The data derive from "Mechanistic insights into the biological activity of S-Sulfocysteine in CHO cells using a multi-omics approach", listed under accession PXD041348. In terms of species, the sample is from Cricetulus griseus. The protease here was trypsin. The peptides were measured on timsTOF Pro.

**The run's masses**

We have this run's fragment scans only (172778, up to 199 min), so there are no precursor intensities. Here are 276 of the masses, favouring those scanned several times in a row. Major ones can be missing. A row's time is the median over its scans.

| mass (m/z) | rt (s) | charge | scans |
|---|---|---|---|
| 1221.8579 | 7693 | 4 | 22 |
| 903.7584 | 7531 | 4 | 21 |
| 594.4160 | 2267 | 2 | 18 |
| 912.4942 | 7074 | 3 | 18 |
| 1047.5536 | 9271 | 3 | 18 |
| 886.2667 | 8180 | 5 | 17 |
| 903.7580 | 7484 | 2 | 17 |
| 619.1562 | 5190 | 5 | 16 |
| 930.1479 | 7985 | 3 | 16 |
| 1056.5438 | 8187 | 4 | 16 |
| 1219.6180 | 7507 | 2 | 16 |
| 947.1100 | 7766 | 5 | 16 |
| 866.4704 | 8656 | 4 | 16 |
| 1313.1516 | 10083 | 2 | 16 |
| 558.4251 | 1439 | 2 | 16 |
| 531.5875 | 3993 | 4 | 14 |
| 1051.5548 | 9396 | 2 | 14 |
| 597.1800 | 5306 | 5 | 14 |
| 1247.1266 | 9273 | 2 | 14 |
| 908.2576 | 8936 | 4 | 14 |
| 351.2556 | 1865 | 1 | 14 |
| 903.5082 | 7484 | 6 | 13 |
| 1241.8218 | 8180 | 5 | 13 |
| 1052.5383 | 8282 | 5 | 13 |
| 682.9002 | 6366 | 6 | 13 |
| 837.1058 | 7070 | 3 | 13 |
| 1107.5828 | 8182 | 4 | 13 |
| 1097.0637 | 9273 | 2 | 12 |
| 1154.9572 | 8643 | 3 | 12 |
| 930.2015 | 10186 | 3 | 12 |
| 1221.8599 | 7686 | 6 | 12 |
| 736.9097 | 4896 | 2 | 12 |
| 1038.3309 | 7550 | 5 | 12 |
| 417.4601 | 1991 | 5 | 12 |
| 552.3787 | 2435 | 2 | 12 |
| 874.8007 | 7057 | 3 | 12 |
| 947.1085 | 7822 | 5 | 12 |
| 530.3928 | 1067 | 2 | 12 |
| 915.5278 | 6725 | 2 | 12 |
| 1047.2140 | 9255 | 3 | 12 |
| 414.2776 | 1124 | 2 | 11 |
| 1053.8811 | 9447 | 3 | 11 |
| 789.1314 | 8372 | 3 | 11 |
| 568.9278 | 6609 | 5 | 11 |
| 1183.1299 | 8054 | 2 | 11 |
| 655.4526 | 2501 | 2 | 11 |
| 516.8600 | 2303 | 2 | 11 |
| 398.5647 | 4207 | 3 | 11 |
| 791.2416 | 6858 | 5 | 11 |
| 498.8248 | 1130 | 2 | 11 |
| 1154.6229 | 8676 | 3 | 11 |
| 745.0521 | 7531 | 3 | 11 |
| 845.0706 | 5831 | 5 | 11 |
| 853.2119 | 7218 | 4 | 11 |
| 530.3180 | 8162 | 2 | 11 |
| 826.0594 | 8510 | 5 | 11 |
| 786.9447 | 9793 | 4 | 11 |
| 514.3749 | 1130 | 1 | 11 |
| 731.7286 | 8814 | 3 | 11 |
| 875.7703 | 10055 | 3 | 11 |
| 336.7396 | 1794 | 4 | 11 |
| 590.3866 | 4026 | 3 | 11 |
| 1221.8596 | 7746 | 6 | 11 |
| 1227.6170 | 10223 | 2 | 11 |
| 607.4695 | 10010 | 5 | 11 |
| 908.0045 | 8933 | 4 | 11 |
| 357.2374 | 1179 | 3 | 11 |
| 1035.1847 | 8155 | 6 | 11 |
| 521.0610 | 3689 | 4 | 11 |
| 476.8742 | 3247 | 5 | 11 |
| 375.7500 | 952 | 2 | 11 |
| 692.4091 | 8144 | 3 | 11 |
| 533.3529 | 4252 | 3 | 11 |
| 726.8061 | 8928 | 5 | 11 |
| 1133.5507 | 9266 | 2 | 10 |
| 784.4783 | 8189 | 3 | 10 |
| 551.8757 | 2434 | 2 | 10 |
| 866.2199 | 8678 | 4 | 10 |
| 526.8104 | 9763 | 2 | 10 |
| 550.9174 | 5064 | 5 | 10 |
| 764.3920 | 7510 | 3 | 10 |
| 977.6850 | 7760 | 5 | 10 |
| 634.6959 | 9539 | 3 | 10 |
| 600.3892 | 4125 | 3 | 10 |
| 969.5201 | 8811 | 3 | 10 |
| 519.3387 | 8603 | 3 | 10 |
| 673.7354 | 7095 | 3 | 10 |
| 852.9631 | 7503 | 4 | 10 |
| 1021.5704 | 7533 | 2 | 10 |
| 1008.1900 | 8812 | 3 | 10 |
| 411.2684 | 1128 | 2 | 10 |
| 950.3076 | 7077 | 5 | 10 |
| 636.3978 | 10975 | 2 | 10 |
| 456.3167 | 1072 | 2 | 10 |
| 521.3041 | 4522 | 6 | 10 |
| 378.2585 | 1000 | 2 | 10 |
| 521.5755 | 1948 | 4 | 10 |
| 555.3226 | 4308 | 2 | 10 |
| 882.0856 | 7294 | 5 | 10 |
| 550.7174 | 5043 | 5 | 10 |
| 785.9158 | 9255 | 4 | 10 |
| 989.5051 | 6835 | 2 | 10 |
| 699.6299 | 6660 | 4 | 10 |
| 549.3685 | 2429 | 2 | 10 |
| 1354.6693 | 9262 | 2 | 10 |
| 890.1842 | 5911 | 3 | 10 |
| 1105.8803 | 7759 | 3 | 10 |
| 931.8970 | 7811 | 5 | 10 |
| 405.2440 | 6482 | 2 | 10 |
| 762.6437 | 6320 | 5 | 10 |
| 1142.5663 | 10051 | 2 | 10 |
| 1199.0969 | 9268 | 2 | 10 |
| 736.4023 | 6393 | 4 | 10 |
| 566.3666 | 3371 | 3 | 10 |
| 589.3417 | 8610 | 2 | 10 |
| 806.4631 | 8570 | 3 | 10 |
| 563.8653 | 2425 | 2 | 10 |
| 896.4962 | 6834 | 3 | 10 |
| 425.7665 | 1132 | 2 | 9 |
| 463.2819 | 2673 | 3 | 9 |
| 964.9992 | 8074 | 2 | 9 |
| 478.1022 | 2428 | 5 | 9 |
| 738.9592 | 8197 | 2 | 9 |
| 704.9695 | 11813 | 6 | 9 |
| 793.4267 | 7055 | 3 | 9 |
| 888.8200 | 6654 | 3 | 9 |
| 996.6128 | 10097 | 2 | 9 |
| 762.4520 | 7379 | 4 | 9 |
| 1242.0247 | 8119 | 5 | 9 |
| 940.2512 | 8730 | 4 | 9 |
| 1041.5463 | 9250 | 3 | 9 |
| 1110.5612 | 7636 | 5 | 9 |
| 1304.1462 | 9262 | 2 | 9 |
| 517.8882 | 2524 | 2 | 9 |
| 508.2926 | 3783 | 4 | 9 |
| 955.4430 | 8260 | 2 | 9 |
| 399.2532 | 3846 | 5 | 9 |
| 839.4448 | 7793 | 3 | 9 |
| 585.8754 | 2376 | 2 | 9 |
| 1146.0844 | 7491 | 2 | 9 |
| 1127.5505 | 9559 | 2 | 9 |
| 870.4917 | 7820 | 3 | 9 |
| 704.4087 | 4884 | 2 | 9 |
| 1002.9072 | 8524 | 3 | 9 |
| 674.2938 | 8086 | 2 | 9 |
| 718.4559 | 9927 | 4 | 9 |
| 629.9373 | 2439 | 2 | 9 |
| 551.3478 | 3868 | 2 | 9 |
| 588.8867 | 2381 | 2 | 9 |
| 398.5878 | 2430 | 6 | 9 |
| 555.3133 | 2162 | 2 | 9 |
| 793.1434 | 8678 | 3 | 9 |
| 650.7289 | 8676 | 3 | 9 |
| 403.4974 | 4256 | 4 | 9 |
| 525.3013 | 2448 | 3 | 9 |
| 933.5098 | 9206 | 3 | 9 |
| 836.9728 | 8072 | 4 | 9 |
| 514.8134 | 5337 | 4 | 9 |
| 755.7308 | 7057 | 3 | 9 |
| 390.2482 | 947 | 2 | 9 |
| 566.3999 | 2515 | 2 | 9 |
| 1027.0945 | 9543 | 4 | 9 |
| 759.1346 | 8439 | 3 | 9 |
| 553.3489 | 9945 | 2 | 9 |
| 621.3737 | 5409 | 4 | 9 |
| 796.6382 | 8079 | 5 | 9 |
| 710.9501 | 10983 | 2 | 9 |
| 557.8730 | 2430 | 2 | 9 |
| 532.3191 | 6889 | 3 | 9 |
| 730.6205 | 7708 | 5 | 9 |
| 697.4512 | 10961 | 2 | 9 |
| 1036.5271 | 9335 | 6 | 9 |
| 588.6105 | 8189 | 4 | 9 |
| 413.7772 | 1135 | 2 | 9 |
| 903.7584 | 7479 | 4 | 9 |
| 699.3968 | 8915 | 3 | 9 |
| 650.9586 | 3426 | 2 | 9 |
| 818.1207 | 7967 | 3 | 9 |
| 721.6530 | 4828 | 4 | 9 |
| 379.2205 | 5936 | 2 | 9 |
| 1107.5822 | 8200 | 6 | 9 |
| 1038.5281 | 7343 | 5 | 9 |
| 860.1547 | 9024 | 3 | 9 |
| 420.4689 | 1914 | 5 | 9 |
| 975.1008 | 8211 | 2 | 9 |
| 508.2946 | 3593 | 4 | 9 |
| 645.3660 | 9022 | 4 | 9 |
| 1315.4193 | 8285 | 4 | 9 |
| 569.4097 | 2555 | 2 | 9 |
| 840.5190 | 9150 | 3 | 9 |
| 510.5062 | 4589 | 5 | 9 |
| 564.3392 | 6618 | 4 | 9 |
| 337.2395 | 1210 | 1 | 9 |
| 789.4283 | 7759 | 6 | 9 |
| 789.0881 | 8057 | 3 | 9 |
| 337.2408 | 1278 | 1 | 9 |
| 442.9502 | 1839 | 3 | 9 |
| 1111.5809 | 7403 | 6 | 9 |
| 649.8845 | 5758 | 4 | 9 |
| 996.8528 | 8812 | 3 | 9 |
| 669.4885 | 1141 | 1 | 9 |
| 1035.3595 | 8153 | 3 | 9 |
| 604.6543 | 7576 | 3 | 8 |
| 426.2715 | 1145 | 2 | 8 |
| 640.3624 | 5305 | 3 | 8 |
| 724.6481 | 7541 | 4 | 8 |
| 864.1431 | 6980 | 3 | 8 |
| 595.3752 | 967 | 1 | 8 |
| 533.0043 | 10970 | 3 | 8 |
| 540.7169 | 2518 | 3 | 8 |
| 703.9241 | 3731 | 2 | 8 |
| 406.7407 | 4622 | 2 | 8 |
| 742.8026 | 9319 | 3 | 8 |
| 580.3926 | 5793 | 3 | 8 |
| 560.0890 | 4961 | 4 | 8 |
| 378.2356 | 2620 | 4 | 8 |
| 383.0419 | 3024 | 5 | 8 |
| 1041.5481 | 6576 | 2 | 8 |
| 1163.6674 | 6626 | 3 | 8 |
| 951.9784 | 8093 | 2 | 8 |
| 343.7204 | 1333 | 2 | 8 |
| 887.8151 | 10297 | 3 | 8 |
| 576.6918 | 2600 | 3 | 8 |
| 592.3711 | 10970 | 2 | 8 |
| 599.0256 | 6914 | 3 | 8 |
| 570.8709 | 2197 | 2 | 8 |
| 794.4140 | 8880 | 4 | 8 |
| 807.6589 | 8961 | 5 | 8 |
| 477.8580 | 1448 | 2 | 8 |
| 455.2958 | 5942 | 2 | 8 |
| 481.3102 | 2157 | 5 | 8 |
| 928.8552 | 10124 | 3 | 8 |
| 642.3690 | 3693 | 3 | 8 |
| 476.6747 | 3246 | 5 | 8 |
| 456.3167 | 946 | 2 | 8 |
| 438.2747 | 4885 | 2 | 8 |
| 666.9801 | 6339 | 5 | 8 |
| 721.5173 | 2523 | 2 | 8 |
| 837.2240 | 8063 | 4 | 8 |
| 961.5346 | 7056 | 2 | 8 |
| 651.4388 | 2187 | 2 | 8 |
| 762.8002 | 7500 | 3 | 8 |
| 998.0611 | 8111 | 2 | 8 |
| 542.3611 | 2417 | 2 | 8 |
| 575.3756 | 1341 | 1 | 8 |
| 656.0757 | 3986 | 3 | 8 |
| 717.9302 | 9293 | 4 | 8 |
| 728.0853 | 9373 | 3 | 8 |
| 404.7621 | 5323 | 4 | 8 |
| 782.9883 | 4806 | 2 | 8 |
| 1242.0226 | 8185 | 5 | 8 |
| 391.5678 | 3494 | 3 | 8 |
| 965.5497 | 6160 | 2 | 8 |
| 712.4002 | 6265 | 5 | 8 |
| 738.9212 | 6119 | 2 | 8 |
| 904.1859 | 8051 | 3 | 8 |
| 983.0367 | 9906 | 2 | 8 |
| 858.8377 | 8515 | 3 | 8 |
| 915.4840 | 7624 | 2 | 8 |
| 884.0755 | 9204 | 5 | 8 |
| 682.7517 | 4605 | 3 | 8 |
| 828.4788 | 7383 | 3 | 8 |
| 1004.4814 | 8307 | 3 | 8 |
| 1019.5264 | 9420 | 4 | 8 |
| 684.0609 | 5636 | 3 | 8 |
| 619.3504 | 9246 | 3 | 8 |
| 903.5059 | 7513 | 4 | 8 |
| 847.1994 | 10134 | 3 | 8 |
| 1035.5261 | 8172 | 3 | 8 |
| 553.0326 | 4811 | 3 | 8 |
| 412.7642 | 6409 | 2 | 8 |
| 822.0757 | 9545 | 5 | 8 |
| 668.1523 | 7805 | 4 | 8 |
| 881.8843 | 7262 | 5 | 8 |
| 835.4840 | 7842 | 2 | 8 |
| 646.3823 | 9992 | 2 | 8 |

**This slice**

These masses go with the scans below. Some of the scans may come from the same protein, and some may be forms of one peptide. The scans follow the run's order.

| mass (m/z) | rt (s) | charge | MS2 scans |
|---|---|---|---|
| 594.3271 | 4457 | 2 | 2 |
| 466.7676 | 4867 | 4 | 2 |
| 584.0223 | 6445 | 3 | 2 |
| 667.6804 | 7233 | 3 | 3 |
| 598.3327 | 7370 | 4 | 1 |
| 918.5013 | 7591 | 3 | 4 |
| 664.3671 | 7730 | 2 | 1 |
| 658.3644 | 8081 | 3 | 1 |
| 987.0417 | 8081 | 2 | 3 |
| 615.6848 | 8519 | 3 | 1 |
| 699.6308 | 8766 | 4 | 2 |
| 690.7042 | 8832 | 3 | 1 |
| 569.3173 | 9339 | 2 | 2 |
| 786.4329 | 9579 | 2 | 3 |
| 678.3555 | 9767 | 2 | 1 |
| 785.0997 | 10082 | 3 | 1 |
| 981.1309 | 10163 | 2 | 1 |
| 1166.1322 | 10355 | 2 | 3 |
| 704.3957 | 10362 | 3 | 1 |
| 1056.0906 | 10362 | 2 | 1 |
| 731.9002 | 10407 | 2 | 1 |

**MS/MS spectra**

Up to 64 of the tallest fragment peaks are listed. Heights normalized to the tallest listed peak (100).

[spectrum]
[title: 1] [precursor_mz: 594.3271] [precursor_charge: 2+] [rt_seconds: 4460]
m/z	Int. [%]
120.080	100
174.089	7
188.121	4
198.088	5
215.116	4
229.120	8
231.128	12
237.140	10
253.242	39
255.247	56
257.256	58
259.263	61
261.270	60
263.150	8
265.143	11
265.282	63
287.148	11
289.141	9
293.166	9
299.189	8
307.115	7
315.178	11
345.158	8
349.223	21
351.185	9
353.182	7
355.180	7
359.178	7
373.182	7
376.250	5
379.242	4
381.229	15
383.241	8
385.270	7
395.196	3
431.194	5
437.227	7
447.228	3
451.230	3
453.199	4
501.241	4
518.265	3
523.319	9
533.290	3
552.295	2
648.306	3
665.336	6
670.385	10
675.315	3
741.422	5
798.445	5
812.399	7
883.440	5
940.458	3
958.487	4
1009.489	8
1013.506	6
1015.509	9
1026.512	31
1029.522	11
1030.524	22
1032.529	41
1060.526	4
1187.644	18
Marked peaks: 447.228 -> y4; 518.265 -> y5 +A; 665.336 -> y6 +F; 812.399 -> y7 +F; 376.250 -> b1 +(tmtpro)-A; 523.319 -> b2 +F; 670.385 -> b3 +F; 741.422 -> b4 +A; 798.445 -> b5 +G; 373.182 -> y3-NH3; 215.116 -> y4-H2O 2+; 501.241 -> y5-NH3; 648.306 -> y6-NH3; 1187.644 -> prec; 120.080 -> imm(F)
Suggested sequence: (tmtpro)-AFFAGSQR
ID confidence: 99%
Protein: Neutral alpha-glucosidase AB (Ganab, A0A8C2MU62)

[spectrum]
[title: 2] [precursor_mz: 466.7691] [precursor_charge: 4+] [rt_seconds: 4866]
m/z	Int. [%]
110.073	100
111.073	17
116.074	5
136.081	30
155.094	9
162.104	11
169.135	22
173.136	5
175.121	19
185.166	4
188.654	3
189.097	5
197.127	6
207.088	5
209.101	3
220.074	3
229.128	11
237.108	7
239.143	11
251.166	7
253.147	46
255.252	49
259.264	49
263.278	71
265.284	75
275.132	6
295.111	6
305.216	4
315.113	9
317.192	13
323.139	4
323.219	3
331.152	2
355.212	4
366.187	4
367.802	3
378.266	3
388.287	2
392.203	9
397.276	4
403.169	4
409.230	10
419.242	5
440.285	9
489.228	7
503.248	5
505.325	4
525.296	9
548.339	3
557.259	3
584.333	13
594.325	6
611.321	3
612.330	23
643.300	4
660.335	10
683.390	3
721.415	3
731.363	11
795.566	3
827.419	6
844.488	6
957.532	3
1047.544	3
Marked peaks: 175.121 -> y1 +R; 409.230 -> y3 +PH; 660.335 -> y5 +HN; 731.363 -> y6 +A; 366.187 -> y6 2+; 957.532 -> y8 +LL; 525.296 -> b2 +(tmtpro)-YG; 612.330 -> b3 +S; 392.203 -> y3-NH3; 643.300 -> y5-NH3; 827.419 -> y7-NH3; 594.325 -> b3-H2O; 440.285 -> a1; 584.333 -> a3; 110.073 -> imm(H); 305.216 -> cleaved tag
Suggested sequence: (tmtpro)-YGSVPVLLAHNPHR
ID confidence: 99%
Protein: Neutral alpha-glucosidase AB (Ganab, A0A8C2MU62)

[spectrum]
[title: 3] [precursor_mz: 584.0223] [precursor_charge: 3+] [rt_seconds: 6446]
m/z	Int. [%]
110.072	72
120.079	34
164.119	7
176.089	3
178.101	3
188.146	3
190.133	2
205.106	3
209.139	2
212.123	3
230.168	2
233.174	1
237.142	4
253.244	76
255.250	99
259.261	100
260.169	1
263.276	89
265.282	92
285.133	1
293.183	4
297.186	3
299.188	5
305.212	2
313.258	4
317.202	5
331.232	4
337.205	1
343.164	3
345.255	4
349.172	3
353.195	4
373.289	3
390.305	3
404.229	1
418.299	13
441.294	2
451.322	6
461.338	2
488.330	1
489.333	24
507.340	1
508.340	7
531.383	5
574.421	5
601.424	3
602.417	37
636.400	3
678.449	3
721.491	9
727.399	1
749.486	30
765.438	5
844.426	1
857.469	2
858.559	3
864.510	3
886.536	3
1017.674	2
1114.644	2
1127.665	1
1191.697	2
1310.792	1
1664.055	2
Marked peaks: 451.322 -> y1 +K(tmtpro); 508.340 -> y2 +G; 636.400 -> y3 +Q; 765.438 -> y4 +E; 864.510 -> y5 +V; 418.299 -> b1 +(tmtpro)-L; 489.333 -> b2 +A; 602.417 -> b3 +L; 749.486 -> b4 +F; 886.536 -> b5 +H; 1114.644 -> b7 +VE; 390.305 -> a1; 461.338 -> a2; 574.421 -> a3; 721.491 -> a4; 110.072 -> imm(H); 120.079 -> imm(F); 305.212 -> cleaved tag
Suggested sequence: (tmtpro)-LALFHVEQGK(tmtpro)
ID confidence: 99%
Protein: Isoaspartyl peptidase/L-asparaginase (Asrgl1, A0A9J7JDP9)

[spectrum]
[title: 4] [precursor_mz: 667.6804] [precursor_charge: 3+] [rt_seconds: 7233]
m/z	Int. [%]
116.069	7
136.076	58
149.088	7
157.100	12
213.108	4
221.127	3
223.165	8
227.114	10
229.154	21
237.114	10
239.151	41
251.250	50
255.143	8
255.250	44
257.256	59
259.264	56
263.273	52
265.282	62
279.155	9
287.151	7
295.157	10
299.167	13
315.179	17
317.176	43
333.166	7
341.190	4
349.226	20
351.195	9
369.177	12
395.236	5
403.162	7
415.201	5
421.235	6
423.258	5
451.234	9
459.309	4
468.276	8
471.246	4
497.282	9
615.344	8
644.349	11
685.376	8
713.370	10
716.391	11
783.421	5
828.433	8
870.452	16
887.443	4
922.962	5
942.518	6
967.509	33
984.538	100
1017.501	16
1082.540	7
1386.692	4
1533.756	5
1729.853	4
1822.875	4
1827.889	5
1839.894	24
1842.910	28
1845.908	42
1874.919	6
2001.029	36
Marked peaks: 497.282 -> y4; 644.349 -> y5 +F; 984.538 -> y8 +PSR; 1386.692 -> y11 +TWD; 1533.756 -> y12 +F; 468.276 -> b1 +(tmtpro)-Y; 615.344 -> b2 +F; 716.391 -> b3 +T; 1017.501 -> b5 +WD; 1729.853 -> b11; 255.143 -> y2-NH3; 783.421 -> y6-NH3; 870.452 -> y7-NH3; 967.509 -> y8-NH3; 1082.540 -> y9-NH3; 2001.029 -> prec; 341.190 -> internal-PSR; 403.162 -> internal-TWD; 713.370 -> internal-PSRFPQ; 136.076 -> imm(Y)
Suggested sequence: (tmtpro)-YFTWDPSRFPQPR
ID confidence: 99%
Protein: Neutral alpha-glucosidase AB (Ganab, A0A8C2MU62)

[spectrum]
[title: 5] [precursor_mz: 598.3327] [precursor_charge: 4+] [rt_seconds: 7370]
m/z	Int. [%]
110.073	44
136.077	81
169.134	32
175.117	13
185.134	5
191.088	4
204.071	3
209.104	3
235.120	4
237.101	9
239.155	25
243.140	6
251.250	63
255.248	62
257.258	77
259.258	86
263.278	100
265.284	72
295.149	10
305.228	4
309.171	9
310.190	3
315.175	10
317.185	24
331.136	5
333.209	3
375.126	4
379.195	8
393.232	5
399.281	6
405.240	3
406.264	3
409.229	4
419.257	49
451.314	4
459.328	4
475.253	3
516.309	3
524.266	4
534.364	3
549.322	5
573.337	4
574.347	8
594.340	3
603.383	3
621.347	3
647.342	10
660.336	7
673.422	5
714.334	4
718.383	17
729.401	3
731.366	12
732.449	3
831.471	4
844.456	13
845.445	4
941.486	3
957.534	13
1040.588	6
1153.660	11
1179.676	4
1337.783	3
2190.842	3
Relative to scan 2, the neutral mass is about 526.25 Da heavier. Recurring here: scan 2's y1, y3, y5, y6 and y8.
Marked peaks: 175.117 -> y1 +R; 409.229 -> y3 +PH; 660.336 -> y5 +HN; 731.366 -> y6 +A; 844.456 -> y7 +L; 957.534 -> y8 +L; 1153.660 -> y10 +PV; 419.257 -> b1 +(tmtpro)-N; 516.309 -> b2 +P; 647.342 -> b3 +M; 718.383 -> b4 +A; 831.471 -> b5 +L; 295.149 -> y2-NH3; 714.334 -> y6-NH3; 110.073 -> imm(H); 136.077 -> imm(Y)
Suggested sequence: (tmtpro)-NPMALYGSVPVLLAHNPHR
ID confidence: 99%
Protein: Neutral alpha-glucosidase AB (Ganab, A0A8C2MU62)

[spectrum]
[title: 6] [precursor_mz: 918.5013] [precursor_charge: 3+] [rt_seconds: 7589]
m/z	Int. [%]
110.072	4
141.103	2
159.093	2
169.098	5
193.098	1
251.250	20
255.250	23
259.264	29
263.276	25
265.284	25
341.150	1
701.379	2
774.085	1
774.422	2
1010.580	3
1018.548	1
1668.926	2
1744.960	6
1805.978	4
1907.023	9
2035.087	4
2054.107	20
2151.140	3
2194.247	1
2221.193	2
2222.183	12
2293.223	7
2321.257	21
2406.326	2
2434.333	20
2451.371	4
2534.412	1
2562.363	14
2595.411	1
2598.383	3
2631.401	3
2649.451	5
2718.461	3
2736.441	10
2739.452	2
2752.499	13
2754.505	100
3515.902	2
Marked peaks: 2054.107 -> b18; 2222.183 -> b20 +PA; 2406.326 -> b22 +SP; 1018.548 -> b18-H2O 2+; 2752.499 -> prec
Suggested sequence: (tmtpro)-ATAPPRDSVPSVRGSVTAPASPTAR at M+1
ID confidence: 45%
Other candidates: anything else - 55%
Protein: Isoaspartyl peptidase/L-asparaginase (Asrgl1, A0A9J7JDP9), if the peptide is right

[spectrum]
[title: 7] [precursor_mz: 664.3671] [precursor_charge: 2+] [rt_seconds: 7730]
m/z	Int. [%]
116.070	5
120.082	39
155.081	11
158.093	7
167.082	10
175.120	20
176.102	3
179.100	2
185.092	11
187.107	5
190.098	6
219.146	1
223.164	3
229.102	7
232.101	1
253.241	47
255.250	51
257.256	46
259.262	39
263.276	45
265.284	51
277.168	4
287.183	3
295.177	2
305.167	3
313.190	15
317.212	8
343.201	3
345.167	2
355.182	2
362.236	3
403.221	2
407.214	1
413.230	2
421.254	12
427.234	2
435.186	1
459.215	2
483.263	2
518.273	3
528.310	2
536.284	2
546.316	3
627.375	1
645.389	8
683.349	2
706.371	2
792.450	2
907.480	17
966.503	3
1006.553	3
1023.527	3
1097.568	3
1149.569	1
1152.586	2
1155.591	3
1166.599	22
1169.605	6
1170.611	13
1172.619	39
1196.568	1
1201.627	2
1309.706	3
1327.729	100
Marked peaks: 175.120 -> y1 +R; 421.254 -> y3 +VF; 536.284 -> y4 +D; 683.349 -> y5 +F; 966.503 -> y8 +PSV; 362.236 -> b1 +(tmtpro)-G; 546.316 -> b3 +PS; 645.389 -> b4 +V; 792.450 -> b5 +F; 907.480 -> b6 +D; 1006.553 -> b7 +V; 158.093 -> y1-NH3; 518.273 -> y4-H2O; 528.310 -> b3-H2O; 627.375 -> b4-H2O; 1327.729 -> prec; 120.082 -> imm(F)
Suggested sequence: (tmtpro)-GPSVFDVFR
ID confidence: 99%
Protein: Neutral alpha-glucosidase AB (Ganab, A0A8C2MU62)

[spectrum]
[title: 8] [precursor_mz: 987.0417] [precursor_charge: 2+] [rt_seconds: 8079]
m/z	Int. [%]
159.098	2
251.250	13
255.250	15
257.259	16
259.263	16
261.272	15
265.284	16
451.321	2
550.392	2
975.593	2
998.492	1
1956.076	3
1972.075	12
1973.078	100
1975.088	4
Marked peaks: 451.321 -> y1 +K(tmtpro); 550.392 -> y2 +V; 975.593 -> y6; 998.492 -> b6; 1973.078 -> prec
Suggested sequence: (tmtpro)-WTSTSMPWAAVK(tmtpro)
ID confidence: 90%
Protein: Isoaspartyl peptidase/L-asparaginase (Asrgl1, A0A9J7JDP9)

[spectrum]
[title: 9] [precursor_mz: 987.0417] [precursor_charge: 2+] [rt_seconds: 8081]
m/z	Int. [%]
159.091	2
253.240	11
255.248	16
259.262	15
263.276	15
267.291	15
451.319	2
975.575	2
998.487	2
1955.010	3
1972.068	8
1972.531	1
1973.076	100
Marked peaks: 451.319 -> y1 +K(tmtpro); 998.487 -> b6; 1973.076 -> prec; 159.091 -> imm(W)
Suggested sequence: (tmtpro)-WTSTSMPWAAVK(tmtpro)
ID confidence: 60%
Other candidates: anything else - 40%
Protein: Isoaspartyl peptidase/L-asparaginase (Asrgl1, A0A9J7JDP9), if the peptide is right

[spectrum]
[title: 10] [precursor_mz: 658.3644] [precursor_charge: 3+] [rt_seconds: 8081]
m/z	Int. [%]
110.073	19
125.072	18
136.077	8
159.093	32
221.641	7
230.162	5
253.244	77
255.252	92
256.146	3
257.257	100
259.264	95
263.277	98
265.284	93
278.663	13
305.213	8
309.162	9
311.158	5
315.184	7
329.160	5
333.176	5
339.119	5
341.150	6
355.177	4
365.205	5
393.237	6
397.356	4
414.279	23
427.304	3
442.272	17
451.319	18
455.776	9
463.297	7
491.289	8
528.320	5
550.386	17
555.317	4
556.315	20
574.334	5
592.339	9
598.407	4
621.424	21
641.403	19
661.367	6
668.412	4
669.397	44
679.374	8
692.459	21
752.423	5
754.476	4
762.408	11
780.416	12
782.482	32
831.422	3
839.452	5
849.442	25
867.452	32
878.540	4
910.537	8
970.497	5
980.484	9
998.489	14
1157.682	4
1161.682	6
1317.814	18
The same neutral mass as scan 8, in a different charge state and at about the same time. The peaks in common include that scan's b6, y1 and y2.
Marked peaks: 451.319 -> y1 +K(tmtpro); 550.386 -> y2 +V; 621.424 -> y3 +A; 692.459 -> y4 +A; 878.540 -> y5 +W; 491.289 -> b1 +(tmtpro)-W; 592.339 -> b2 +T; 679.374 -> b3 +S; 780.416 -> b4 +T; 867.452 -> b5 +S; 998.489 -> b6 +M; 574.334 -> b2-H2O; 661.367 -> b3-H2O; 762.408 -> b4-H2O; 849.442 -> b5-H2O; 980.484 -> b6-H2O; 463.297 -> a1; 752.423 -> a4; 839.452 -> a5; 970.497 -> a6; 329.160 -> internal-WAA; 355.177 -> internal-PWA; 159.093 -> imm(W); 305.213 -> cleaved tag
Suggested sequence: (tmtpro)-WTSTSMPWAAVK(tmtpro)
ID confidence: 99%
Protein: Isoaspartyl peptidase/L-asparaginase (Asrgl1, A0A9J7JDP9)

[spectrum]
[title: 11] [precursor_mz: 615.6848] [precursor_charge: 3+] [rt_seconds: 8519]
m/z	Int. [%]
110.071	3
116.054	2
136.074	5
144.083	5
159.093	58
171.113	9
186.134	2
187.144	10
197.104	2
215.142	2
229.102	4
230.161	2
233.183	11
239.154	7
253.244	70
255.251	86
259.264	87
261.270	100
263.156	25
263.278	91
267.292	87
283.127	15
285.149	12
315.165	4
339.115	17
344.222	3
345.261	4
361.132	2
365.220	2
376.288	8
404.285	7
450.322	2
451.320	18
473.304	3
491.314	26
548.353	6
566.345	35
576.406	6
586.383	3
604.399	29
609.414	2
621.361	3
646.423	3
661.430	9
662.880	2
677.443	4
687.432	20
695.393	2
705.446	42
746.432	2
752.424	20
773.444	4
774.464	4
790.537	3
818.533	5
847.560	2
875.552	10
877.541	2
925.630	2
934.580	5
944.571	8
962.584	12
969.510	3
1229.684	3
Marked peaks: 451.320 -> y1 +K(tmtpro); 566.345 -> y2 +D; 752.424 -> y3 +W; 404.285 -> b1 +(tmtpro)-V; 491.314 -> b2 +S; 604.399 -> b3 +L; 705.446 -> b4 +T; 818.533 -> b5 +L; 875.552 -> b6 +G; 962.584 -> b7 +S; 473.304 -> b2-H2O; 586.383 -> b3-H2O; 687.432 -> b4-H2O; 944.571 -> b7-H2O; 376.288 -> a1; 576.406 -> a3; 790.537 -> a5; 847.560 -> a6; 159.093 -> imm(W)
Suggested sequence: (tmtpro)-VSLTLGSMWDK(tmtpro)
ID confidence: 99%
Protein: Neutral alpha-glucosidase AB (Ganab, A0A8C2MU62)

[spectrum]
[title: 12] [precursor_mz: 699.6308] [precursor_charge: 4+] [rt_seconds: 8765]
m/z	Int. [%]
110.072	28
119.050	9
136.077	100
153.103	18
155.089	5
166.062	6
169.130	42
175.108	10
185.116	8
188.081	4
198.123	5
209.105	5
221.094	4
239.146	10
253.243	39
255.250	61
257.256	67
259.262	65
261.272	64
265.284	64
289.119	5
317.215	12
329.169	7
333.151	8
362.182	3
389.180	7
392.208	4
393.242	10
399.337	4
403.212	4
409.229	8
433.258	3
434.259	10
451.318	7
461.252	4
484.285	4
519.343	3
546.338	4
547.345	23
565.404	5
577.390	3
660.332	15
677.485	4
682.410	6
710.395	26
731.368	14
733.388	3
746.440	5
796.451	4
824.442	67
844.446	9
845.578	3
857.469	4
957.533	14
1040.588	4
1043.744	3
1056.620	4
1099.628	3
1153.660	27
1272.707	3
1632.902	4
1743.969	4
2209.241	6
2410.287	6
Relative to scan 5, this peptide measures about 405.19 Da heavier. The peaks in common include scan 5's y3, y5, y6, y7, y8 and y10. Moved by the same mass: that scan's b1 to 824.442 (b4 here).
Marked peaks: 409.229 -> y3 +PHR; 660.332 -> y5 +HN; 731.368 -> y6 +A; 844.446 -> y7 +L; 957.533 -> y8 +L; 1056.620 -> y9 +V; 1153.660 -> y10 +P; 1743.969 -> y16; 434.259 -> b1 +(tmtpro)-E; 547.345 -> b2 +L; 710.395 -> b3 +Y; 824.442 -> b4 +N; 392.208 -> y3-NH3; 519.343 -> a2; 682.410 -> a3; 796.451 -> a4; 110.072 -> imm(H); 136.077 -> imm(Y)
Suggested sequence: (tmtpro)-ELYNPMALYGSVPVLLAHNPHR
ID confidence: 99%
Protein: Neutral alpha-glucosidase AB (Ganab, A0A8C2MU62)

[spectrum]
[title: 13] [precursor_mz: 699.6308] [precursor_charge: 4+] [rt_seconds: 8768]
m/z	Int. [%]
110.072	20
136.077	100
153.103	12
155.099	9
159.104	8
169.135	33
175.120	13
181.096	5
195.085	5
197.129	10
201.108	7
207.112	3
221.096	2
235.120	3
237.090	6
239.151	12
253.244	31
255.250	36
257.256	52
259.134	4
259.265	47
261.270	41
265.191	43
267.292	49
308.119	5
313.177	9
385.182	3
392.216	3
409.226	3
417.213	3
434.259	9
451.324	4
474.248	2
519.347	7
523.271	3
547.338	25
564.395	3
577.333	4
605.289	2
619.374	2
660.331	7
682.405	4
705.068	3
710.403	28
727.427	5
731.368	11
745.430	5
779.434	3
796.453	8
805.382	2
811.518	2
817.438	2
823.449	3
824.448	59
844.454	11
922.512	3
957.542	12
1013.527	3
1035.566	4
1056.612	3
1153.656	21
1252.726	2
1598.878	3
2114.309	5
Same precursor as scan 12 and at about the same time. Shared peaks include that scan's b4, y3, y5, y6, y7, y8, y9 and y10.
Marked peaks: 175.120 -> y1 +R; 409.226 -> y3 +PH; 523.271 -> y4 +N; 660.331 -> y5 +H; 731.368 -> y6 +A; 844.454 -> y7 +L; 957.542 -> y8 +L; 1056.612 -> y9 +V; 1153.656 -> y10 +P; 577.333 -> y10 2+; 1252.726 -> y11 +V; 434.259 -> b1 +(tmtpro)-E; 547.338 -> b2 +L; 710.403 -> b3 +Y; 824.448 -> b4 +N; 519.347 -> a2; 682.405 -> a3; 796.453 -> a4; 169.135 -> internal-VP-CO; 197.129 -> internal-VP; 235.120 -> internal-PH; 110.072 -> imm(H); 136.077 -> imm(Y)
Suggested sequence: (tmtpro)-ELYNPMALYGSVPVLLAHNPHR
ID confidence: 99%
Protein: Neutral alpha-glucosidase AB (Ganab, A0A8C2MU62)

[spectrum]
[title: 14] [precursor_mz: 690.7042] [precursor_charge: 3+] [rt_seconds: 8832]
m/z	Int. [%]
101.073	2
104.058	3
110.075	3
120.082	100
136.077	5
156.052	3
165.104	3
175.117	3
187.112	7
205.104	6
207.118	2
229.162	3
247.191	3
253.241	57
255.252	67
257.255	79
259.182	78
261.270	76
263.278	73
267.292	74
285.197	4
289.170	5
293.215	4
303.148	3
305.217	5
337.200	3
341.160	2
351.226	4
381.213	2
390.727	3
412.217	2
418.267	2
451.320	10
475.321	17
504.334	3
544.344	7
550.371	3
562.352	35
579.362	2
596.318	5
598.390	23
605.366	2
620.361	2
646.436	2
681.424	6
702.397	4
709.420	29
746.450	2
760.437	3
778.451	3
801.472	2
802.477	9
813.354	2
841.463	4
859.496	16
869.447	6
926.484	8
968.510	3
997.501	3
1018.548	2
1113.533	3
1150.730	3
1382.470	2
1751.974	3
Marked peaks: 451.320 -> y1 +K(tmtpro); 598.390 -> y2 +F; 802.477 -> y4 +GF; 859.496 -> y5 +G; 475.321 -> b2 +(tmtpro)-GL; 562.352 -> b3 +S; 709.420 -> b4 +F; 869.447 -> b5 +C(cam); 926.484 -> b6 +G; 997.501 -> b7 +A; 544.344 -> b3-H2O; 681.424 -> a4; 120.082 -> imm(F); 305.217 -> cleaved tag
Suggested sequence: (tmtpro)-GLSFC(cam)GADVGGFFK(tmtpro)
ID confidence: 99%
Protein: Neutral alpha-glucosidase AB (Ganab, A0A8C2MU62)

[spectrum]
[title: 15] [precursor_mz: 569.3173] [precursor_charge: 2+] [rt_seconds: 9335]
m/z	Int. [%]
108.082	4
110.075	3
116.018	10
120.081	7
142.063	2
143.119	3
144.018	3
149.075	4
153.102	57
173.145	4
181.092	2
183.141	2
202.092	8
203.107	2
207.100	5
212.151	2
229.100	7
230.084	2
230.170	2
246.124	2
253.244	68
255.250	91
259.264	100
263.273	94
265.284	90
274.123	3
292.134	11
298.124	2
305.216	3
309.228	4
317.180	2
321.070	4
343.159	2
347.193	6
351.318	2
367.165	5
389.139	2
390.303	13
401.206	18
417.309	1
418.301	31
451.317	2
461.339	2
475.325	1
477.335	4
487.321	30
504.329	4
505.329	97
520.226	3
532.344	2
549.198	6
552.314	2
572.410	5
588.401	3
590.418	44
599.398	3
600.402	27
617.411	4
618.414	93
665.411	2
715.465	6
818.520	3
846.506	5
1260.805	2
Marked peaks: 292.134 -> y2 +C(cam)L; 520.226 -> y4 +PM; 418.301 -> b1 +(tmtpro)-I; 505.329 -> b2 +S; 618.414 -> b3 +I; 715.465 -> b4 +P; 846.506 -> b5 +M; 274.123 -> y2-H2O; 487.321 -> b2-H2O; 600.402 -> b3-H2O; 390.303 -> a1; 477.335 -> a2; 590.418 -> a3; 305.216 -> cleaved tag
Suggested sequence: (tmtpro)-ISIPMC(cam)L
ID confidence: 95%
Protein: Neutral alpha-glucosidase AB (Ganab, A0A8C2MU62)

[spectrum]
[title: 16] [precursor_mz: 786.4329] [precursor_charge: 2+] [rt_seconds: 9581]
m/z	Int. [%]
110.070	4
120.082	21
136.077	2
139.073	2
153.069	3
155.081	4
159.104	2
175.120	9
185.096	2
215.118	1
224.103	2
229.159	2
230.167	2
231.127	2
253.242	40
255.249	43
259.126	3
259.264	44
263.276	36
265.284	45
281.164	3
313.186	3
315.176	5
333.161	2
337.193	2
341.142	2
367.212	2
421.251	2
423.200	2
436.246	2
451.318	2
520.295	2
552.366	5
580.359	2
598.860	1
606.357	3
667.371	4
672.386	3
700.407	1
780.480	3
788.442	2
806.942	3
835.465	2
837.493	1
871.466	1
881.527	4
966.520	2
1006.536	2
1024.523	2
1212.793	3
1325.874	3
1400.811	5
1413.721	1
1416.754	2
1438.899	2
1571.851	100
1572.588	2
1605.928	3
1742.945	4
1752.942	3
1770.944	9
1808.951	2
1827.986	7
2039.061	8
Marked peaks: none made
Suggested sequence: no confident match

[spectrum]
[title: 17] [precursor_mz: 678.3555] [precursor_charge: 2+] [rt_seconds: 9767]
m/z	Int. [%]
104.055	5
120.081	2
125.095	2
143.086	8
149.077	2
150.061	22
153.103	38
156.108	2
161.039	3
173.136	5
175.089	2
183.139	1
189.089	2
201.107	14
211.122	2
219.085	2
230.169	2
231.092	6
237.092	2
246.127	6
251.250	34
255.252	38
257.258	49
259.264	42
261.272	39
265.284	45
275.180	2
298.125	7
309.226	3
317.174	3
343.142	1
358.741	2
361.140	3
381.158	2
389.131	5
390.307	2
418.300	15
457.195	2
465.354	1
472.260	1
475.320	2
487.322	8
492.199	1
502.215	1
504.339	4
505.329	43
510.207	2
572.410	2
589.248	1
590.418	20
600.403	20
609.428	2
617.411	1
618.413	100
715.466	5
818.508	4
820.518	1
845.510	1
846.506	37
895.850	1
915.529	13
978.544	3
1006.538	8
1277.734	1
Compared with scan 15, the neutral mass is about 218.08 Da heavier. Recurring here: that scan's b1, b2, b3, b4 and b5. Moved by the same mass: that scan's y2 to 510.207 (y4 here).
Marked peaks: 150.061 -> y1 +M; 237.092 -> y2 +S; 510.207 -> y4 +C(cam)L; 418.300 -> b1 +(tmtpro)-I; 505.329 -> b2 +S; 618.413 -> b3 +I; 715.466 -> b4 +P; 846.506 -> b5 +M; 1006.538 -> b6 +C(cam); 492.199 -> y4-H2O; 487.322 -> b2-H2O; 600.403 -> b3-H2O; 390.307 -> a1; 590.418 -> a3; 818.508 -> a5; 978.544 -> a6; 389.131 -> internal-PMC(cam); 502.215 -> internal-IPMC(cam); 589.248 -> internal-PMC(cam)LS; 104.055 -> imm(M)
Suggested sequence: (tmtpro)-ISIPMC(cam)LSM
ID confidence: 99%
Protein: Neutral alpha-glucosidase AB (Ganab, A0A8C2MU62)

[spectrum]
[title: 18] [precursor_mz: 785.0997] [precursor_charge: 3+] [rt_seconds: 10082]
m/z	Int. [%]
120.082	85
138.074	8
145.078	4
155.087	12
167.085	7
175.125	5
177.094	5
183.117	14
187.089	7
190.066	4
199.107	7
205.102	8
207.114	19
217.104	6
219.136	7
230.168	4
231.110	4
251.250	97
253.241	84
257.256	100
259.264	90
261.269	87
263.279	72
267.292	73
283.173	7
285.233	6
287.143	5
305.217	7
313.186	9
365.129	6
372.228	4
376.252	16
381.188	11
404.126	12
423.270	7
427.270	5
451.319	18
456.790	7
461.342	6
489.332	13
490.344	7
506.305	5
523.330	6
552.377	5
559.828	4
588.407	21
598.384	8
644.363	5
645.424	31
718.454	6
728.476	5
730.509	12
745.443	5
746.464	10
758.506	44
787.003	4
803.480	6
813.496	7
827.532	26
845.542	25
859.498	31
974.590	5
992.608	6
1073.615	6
Compared with scan 14, this peptide measures about 283.19 Da heavier. Shared peaks include scan 14's y1, y2 and y5. Shifted by that mass: scan 14's b2 to 758.506 (b5 here), b3 to 845.542 (b6 here), b4 to 992.608 (b7 here).
Marked peaks: 451.319 -> y1 +K(tmtpro); 598.384 -> y2 +F; 745.443 -> y3 +F; 859.498 -> y5 +GG; 376.252 -> b1 +(tmtpro)-A; 489.332 -> b2 +L; 588.407 -> b3 +V; 645.424 -> b4 +G; 758.506 -> b5 +L; 845.542 -> b6 +S; 992.608 -> b7 +F; 827.532 -> b6-H2O; 974.590 -> b7-H2O; 461.342 -> a2; 730.509 -> a5; 365.129 -> internal-FC(cam)G; 404.126 -> internal-C(cam)GAD; 120.082 -> imm(F)
Suggested sequence: (tmtpro)-ALVGLSFC(cam)GADVGGFFK(tmtpro)
ID confidence: 99%
Protein: Neutral alpha-glucosidase AB (Ganab, A0A8C2MU62)

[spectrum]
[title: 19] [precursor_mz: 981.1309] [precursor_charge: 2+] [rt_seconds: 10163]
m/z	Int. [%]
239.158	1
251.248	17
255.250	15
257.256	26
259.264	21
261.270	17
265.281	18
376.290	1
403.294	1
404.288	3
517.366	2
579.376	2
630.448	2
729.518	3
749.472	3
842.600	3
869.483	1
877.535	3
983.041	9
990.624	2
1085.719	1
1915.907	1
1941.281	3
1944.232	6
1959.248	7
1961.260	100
Marked peaks: 579.376 -> y2 +QK(tmtpro); 749.472 -> y4 +GL; 877.535 -> y5 +Q; 990.624 -> y6 +L; 404.288 -> b1 +(tmtpro)-V; 517.366 -> b2 +L; 630.448 -> b3 +L; 729.518 -> b4 +V; 842.600 -> b5 +L; 376.290 -> a1; 1961.260 -> prec
Suggested sequence: (tmtpro)-VLLVLELQGLQK(tmtpro)
ID confidence: 90%
Protein: Neutral alpha-glucosidase AB (Ganab, A0A8C2MU62)

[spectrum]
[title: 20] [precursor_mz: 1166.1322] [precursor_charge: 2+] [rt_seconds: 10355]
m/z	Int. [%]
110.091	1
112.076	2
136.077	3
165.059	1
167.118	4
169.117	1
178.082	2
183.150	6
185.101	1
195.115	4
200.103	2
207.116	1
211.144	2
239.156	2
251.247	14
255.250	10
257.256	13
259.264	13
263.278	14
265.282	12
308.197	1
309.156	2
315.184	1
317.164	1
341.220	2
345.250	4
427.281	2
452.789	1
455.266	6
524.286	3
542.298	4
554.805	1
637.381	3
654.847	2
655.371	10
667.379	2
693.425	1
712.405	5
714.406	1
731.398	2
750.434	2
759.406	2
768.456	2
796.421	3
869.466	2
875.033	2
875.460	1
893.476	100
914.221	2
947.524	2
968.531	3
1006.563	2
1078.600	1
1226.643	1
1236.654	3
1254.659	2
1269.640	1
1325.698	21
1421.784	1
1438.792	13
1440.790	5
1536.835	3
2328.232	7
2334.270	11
Marked peaks: 796.421 -> y7; 893.476 -> y8 +P; 1006.563 -> y9 +L; 667.379 -> b3 +(tmtpro)-QYA; 968.531 -> b6 +SLT; 1254.659 -> b9 +GTQ; 1325.698 -> b10 +A; 1438.792 -> b11 +L; 875.460 -> y8-H2O; 1236.654 -> b9-H2O; 1421.784 -> b11-NH3; 183.150 -> internal-LP-CO; 200.103 -> internal-QA; 211.144 -> internal-LP; 308.197 -> internal-LPP; 455.266 -> internal-PPLF; 542.298 -> internal-PPLFS; 136.077 -> imm(Y)
Suggested sequence: (tmtpro)-QYASLTGTQALPPLFSLGY
ID confidence: 85%
Other candidates: anything else - 15%
Protein: Neutral alpha-glucosidase AB (Ganab, A0A8C2MU62)

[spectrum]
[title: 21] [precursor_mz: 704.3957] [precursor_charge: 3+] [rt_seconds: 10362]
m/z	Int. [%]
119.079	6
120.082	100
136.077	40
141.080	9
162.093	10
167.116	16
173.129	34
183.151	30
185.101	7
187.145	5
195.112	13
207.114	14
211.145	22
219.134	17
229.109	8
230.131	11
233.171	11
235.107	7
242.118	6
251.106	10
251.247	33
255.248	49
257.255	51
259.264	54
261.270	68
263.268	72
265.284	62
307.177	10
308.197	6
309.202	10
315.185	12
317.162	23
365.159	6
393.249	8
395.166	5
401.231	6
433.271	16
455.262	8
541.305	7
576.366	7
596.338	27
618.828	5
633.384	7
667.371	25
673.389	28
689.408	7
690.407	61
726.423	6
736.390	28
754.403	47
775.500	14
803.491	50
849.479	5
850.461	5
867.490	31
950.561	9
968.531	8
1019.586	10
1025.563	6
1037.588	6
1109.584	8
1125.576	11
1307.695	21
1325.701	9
Compared with scan 20, this peptide measures about 220.08 Da lighter. Recurring here: that scan's b3, b6 and b10. Shifted by that mass: scan 20's y8 to 673.389 (y6 here).
Marked peaks: 219.134 -> y2 +SL; 673.389 -> y6; 433.271 -> b1 +(tmtpro)-Q; 596.338 -> b2 +Y; 667.371 -> b3 +A; 754.403 -> b4 +S; 867.490 -> b5 +L; 968.531 -> b6 +T; 1025.563 -> b7 +G; 1325.701 -> b10 +TQA; 736.390 -> b4-H2O; 849.479 -> b5-H2O; 850.461 -> b5-NH3; 1109.584 -> b8-NH3; 1307.695 -> b10-H2O; 308.197 -> internal-LPP; 455.262 -> internal-PPLF; 120.082 -> imm(F); 136.077 -> imm(Y)
Suggested sequence: (tmtpro)-QYASLTGTQALPPLFSL
ID confidence: 99%
Protein: Neutral alpha-glucosidase AB (Ganab, A0A8C2MU62)

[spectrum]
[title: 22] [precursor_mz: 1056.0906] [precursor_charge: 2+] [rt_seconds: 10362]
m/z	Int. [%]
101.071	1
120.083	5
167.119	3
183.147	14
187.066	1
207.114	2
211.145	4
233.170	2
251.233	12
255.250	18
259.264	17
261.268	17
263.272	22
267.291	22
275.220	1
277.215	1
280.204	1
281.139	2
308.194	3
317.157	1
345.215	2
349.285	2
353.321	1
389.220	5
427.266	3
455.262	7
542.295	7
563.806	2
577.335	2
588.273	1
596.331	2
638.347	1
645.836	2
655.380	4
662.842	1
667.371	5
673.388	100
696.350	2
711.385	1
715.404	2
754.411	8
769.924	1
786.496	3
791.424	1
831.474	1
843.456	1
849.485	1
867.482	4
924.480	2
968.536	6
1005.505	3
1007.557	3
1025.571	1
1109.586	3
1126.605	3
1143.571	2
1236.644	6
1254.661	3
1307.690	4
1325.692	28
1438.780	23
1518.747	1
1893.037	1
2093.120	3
The same neutral mass as scan 21, at another charge and at about the same time. The peaks in common include that scan's b2, b3, b4, b5, b6, b7, b10 and y6.
Marked peaks: 673.388 -> y6; 596.331 -> b2 +(tmtpro)-QY; 667.371 -> b3 +A; 754.411 -> b4 +S; 867.482 -> b5 +L; 968.536 -> b6 +T; 1025.571 -> b7 +G; 1126.605 -> b8 +T; 1254.661 -> b9 +Q; 1325.692 -> b10 +A; 1438.780 -> b11 +L; 1893.037 -> b15; 655.380 -> y6-H2O; 849.485 -> b5-H2O; 1007.557 -> b7-H2O; 1109.586 -> b8-NH3; 1236.644 -> b9-H2O; 1307.690 -> b10-H2O; 183.147 -> internal-LP-CO; 211.145 -> internal-LP; 308.194 -> internal-LPP; 455.262 -> internal-PPLF; 542.295 -> internal-PPLFS; 101.071 -> imm(Q); 120.083 -> imm(F)
Suggested sequence: (tmtpro)-QYASLTGTQALPPLFSL
ID confidence: 99%
Protein: Neutral alpha-glucosidase AB (Ganab, A0A8C2MU62)

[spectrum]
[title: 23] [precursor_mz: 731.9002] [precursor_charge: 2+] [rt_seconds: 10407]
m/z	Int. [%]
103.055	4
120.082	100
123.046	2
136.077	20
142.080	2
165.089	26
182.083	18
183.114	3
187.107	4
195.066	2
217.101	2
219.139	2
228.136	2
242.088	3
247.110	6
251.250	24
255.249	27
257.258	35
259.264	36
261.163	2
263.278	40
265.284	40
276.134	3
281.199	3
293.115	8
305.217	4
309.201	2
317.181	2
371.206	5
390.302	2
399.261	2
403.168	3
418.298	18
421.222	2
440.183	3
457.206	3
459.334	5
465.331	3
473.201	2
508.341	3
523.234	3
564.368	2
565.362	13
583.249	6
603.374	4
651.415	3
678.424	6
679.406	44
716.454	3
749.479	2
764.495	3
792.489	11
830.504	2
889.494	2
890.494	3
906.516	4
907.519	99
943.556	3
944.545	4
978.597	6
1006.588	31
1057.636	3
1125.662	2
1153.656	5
Marked peaks: 182.083 -> y1 +Y; 457.206 -> y3 +FQ; 418.298 -> b1 +(tmtpro)-L; 565.362 -> b2 +F; 679.406 -> b3 +N; 792.489 -> b4 +L; 907.519 -> b5 +D; 1006.588 -> b6 +V; 1153.656 -> b7 +F; 293.115 -> y2-NH3; 440.183 -> y3-NH3; 889.494 -> b5-H2O; 890.494 -> b5-NH3; 390.302 -> a1; 651.415 -> a3; 764.495 -> a4; 978.597 -> a6; 1125.662 -> a7; 228.136 -> internal-NL; 276.134 -> internal-FQ; 120.082 -> imm(F); 136.077 -> imm(Y)
Suggested sequence: (tmtpro)-LFNLDVFQY
ID confidence: 99%
Protein: Neutral alpha-glucosidase AB (Ganab, A0A8C2MU62)

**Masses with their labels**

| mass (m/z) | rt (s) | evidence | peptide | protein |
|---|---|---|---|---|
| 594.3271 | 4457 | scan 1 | (tmtpro)-AFFAGSQR | Ganab |
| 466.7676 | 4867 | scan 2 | (tmtpro)-YGSVPVLLAHNPHR | Ganab |
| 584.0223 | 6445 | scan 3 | (tmtpro)-LALFHVEQGK(tmtpro) | Asrgl1 |
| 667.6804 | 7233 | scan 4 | (tmtpro)-YFTWDPSRFPQPR | Ganab |
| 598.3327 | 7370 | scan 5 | (tmtpro)-NPMALYGSVPVLLAHNPHR | Ganab |
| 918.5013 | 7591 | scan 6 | (tmtpro)-ATAPPRDSVPSVRGSVTAPASPTAR at M+1 (only a guess) | Asrgl1, if the peptide is right |
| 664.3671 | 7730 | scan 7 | (tmtpro)-GPSVFDVFR | Ganab |
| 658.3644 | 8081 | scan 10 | (tmtpro)-WTSTSMPWAAVK(tmtpro) | Asrgl1 |
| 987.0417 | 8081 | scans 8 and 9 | (tmtpro)-WTSTSMPWAAVK(tmtpro) | Asrgl1 |
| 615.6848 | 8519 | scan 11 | (tmtpro)-VSLTLGSMWDK(tmtpro) | Ganab |
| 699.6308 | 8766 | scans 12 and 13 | (tmtpro)-ELYNPMALYGSVPVLLAHNPHR | Ganab |
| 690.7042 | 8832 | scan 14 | (tmtpro)-GLSFC(cam)GADVGGFFK(tmtpro) | Ganab |
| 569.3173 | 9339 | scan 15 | (tmtpro)-ISIPMC(cam)L | Ganab |
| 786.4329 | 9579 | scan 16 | unknown | - |
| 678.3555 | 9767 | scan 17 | (tmtpro)-ISIPMC(cam)LSM | Ganab |
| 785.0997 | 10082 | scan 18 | (tmtpro)-ALVGLSFC(cam)GADVGGFFK(tmtpro) | Ganab |
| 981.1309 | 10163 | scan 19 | (tmtpro)-VLLVLELQGLQK(tmtpro) | Ganab |
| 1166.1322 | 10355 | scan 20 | (tmtpro)-QYASLTGTQALPPLFSLGY | Ganab |
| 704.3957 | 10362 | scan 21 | (tmtpro)-QYASLTGTQALPPLFSL | Ganab |
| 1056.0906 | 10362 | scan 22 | (tmtpro)-QYASLTGTQALPPLFSL | Ganab |
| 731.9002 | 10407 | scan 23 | (tmtpro)-LFNLDVFQY | Ganab |

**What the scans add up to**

- Scans 1, 2, 4, 5, 7, 11, 12, 13, 14, 15, 17, 18, 19, 20, 21, 22 and 23: 15 peptides of Neutral alpha-glucosidase AB (Ganab, A0A8C2MU62). These scans cover residues 85-96, 192-202, 301-331, 391-418, 460-472, 625-632 and 650-675 of its 966 residues.
- Scans 3, 8 and 10: 2 peptides of Isoaspartyl peptidase/L-asparaginase (Asrgl1, A0A9J7JDP9). These scans cover residues 263-272 and 308-319 of its 389 residues. Scans 6 and 9 may belong here too.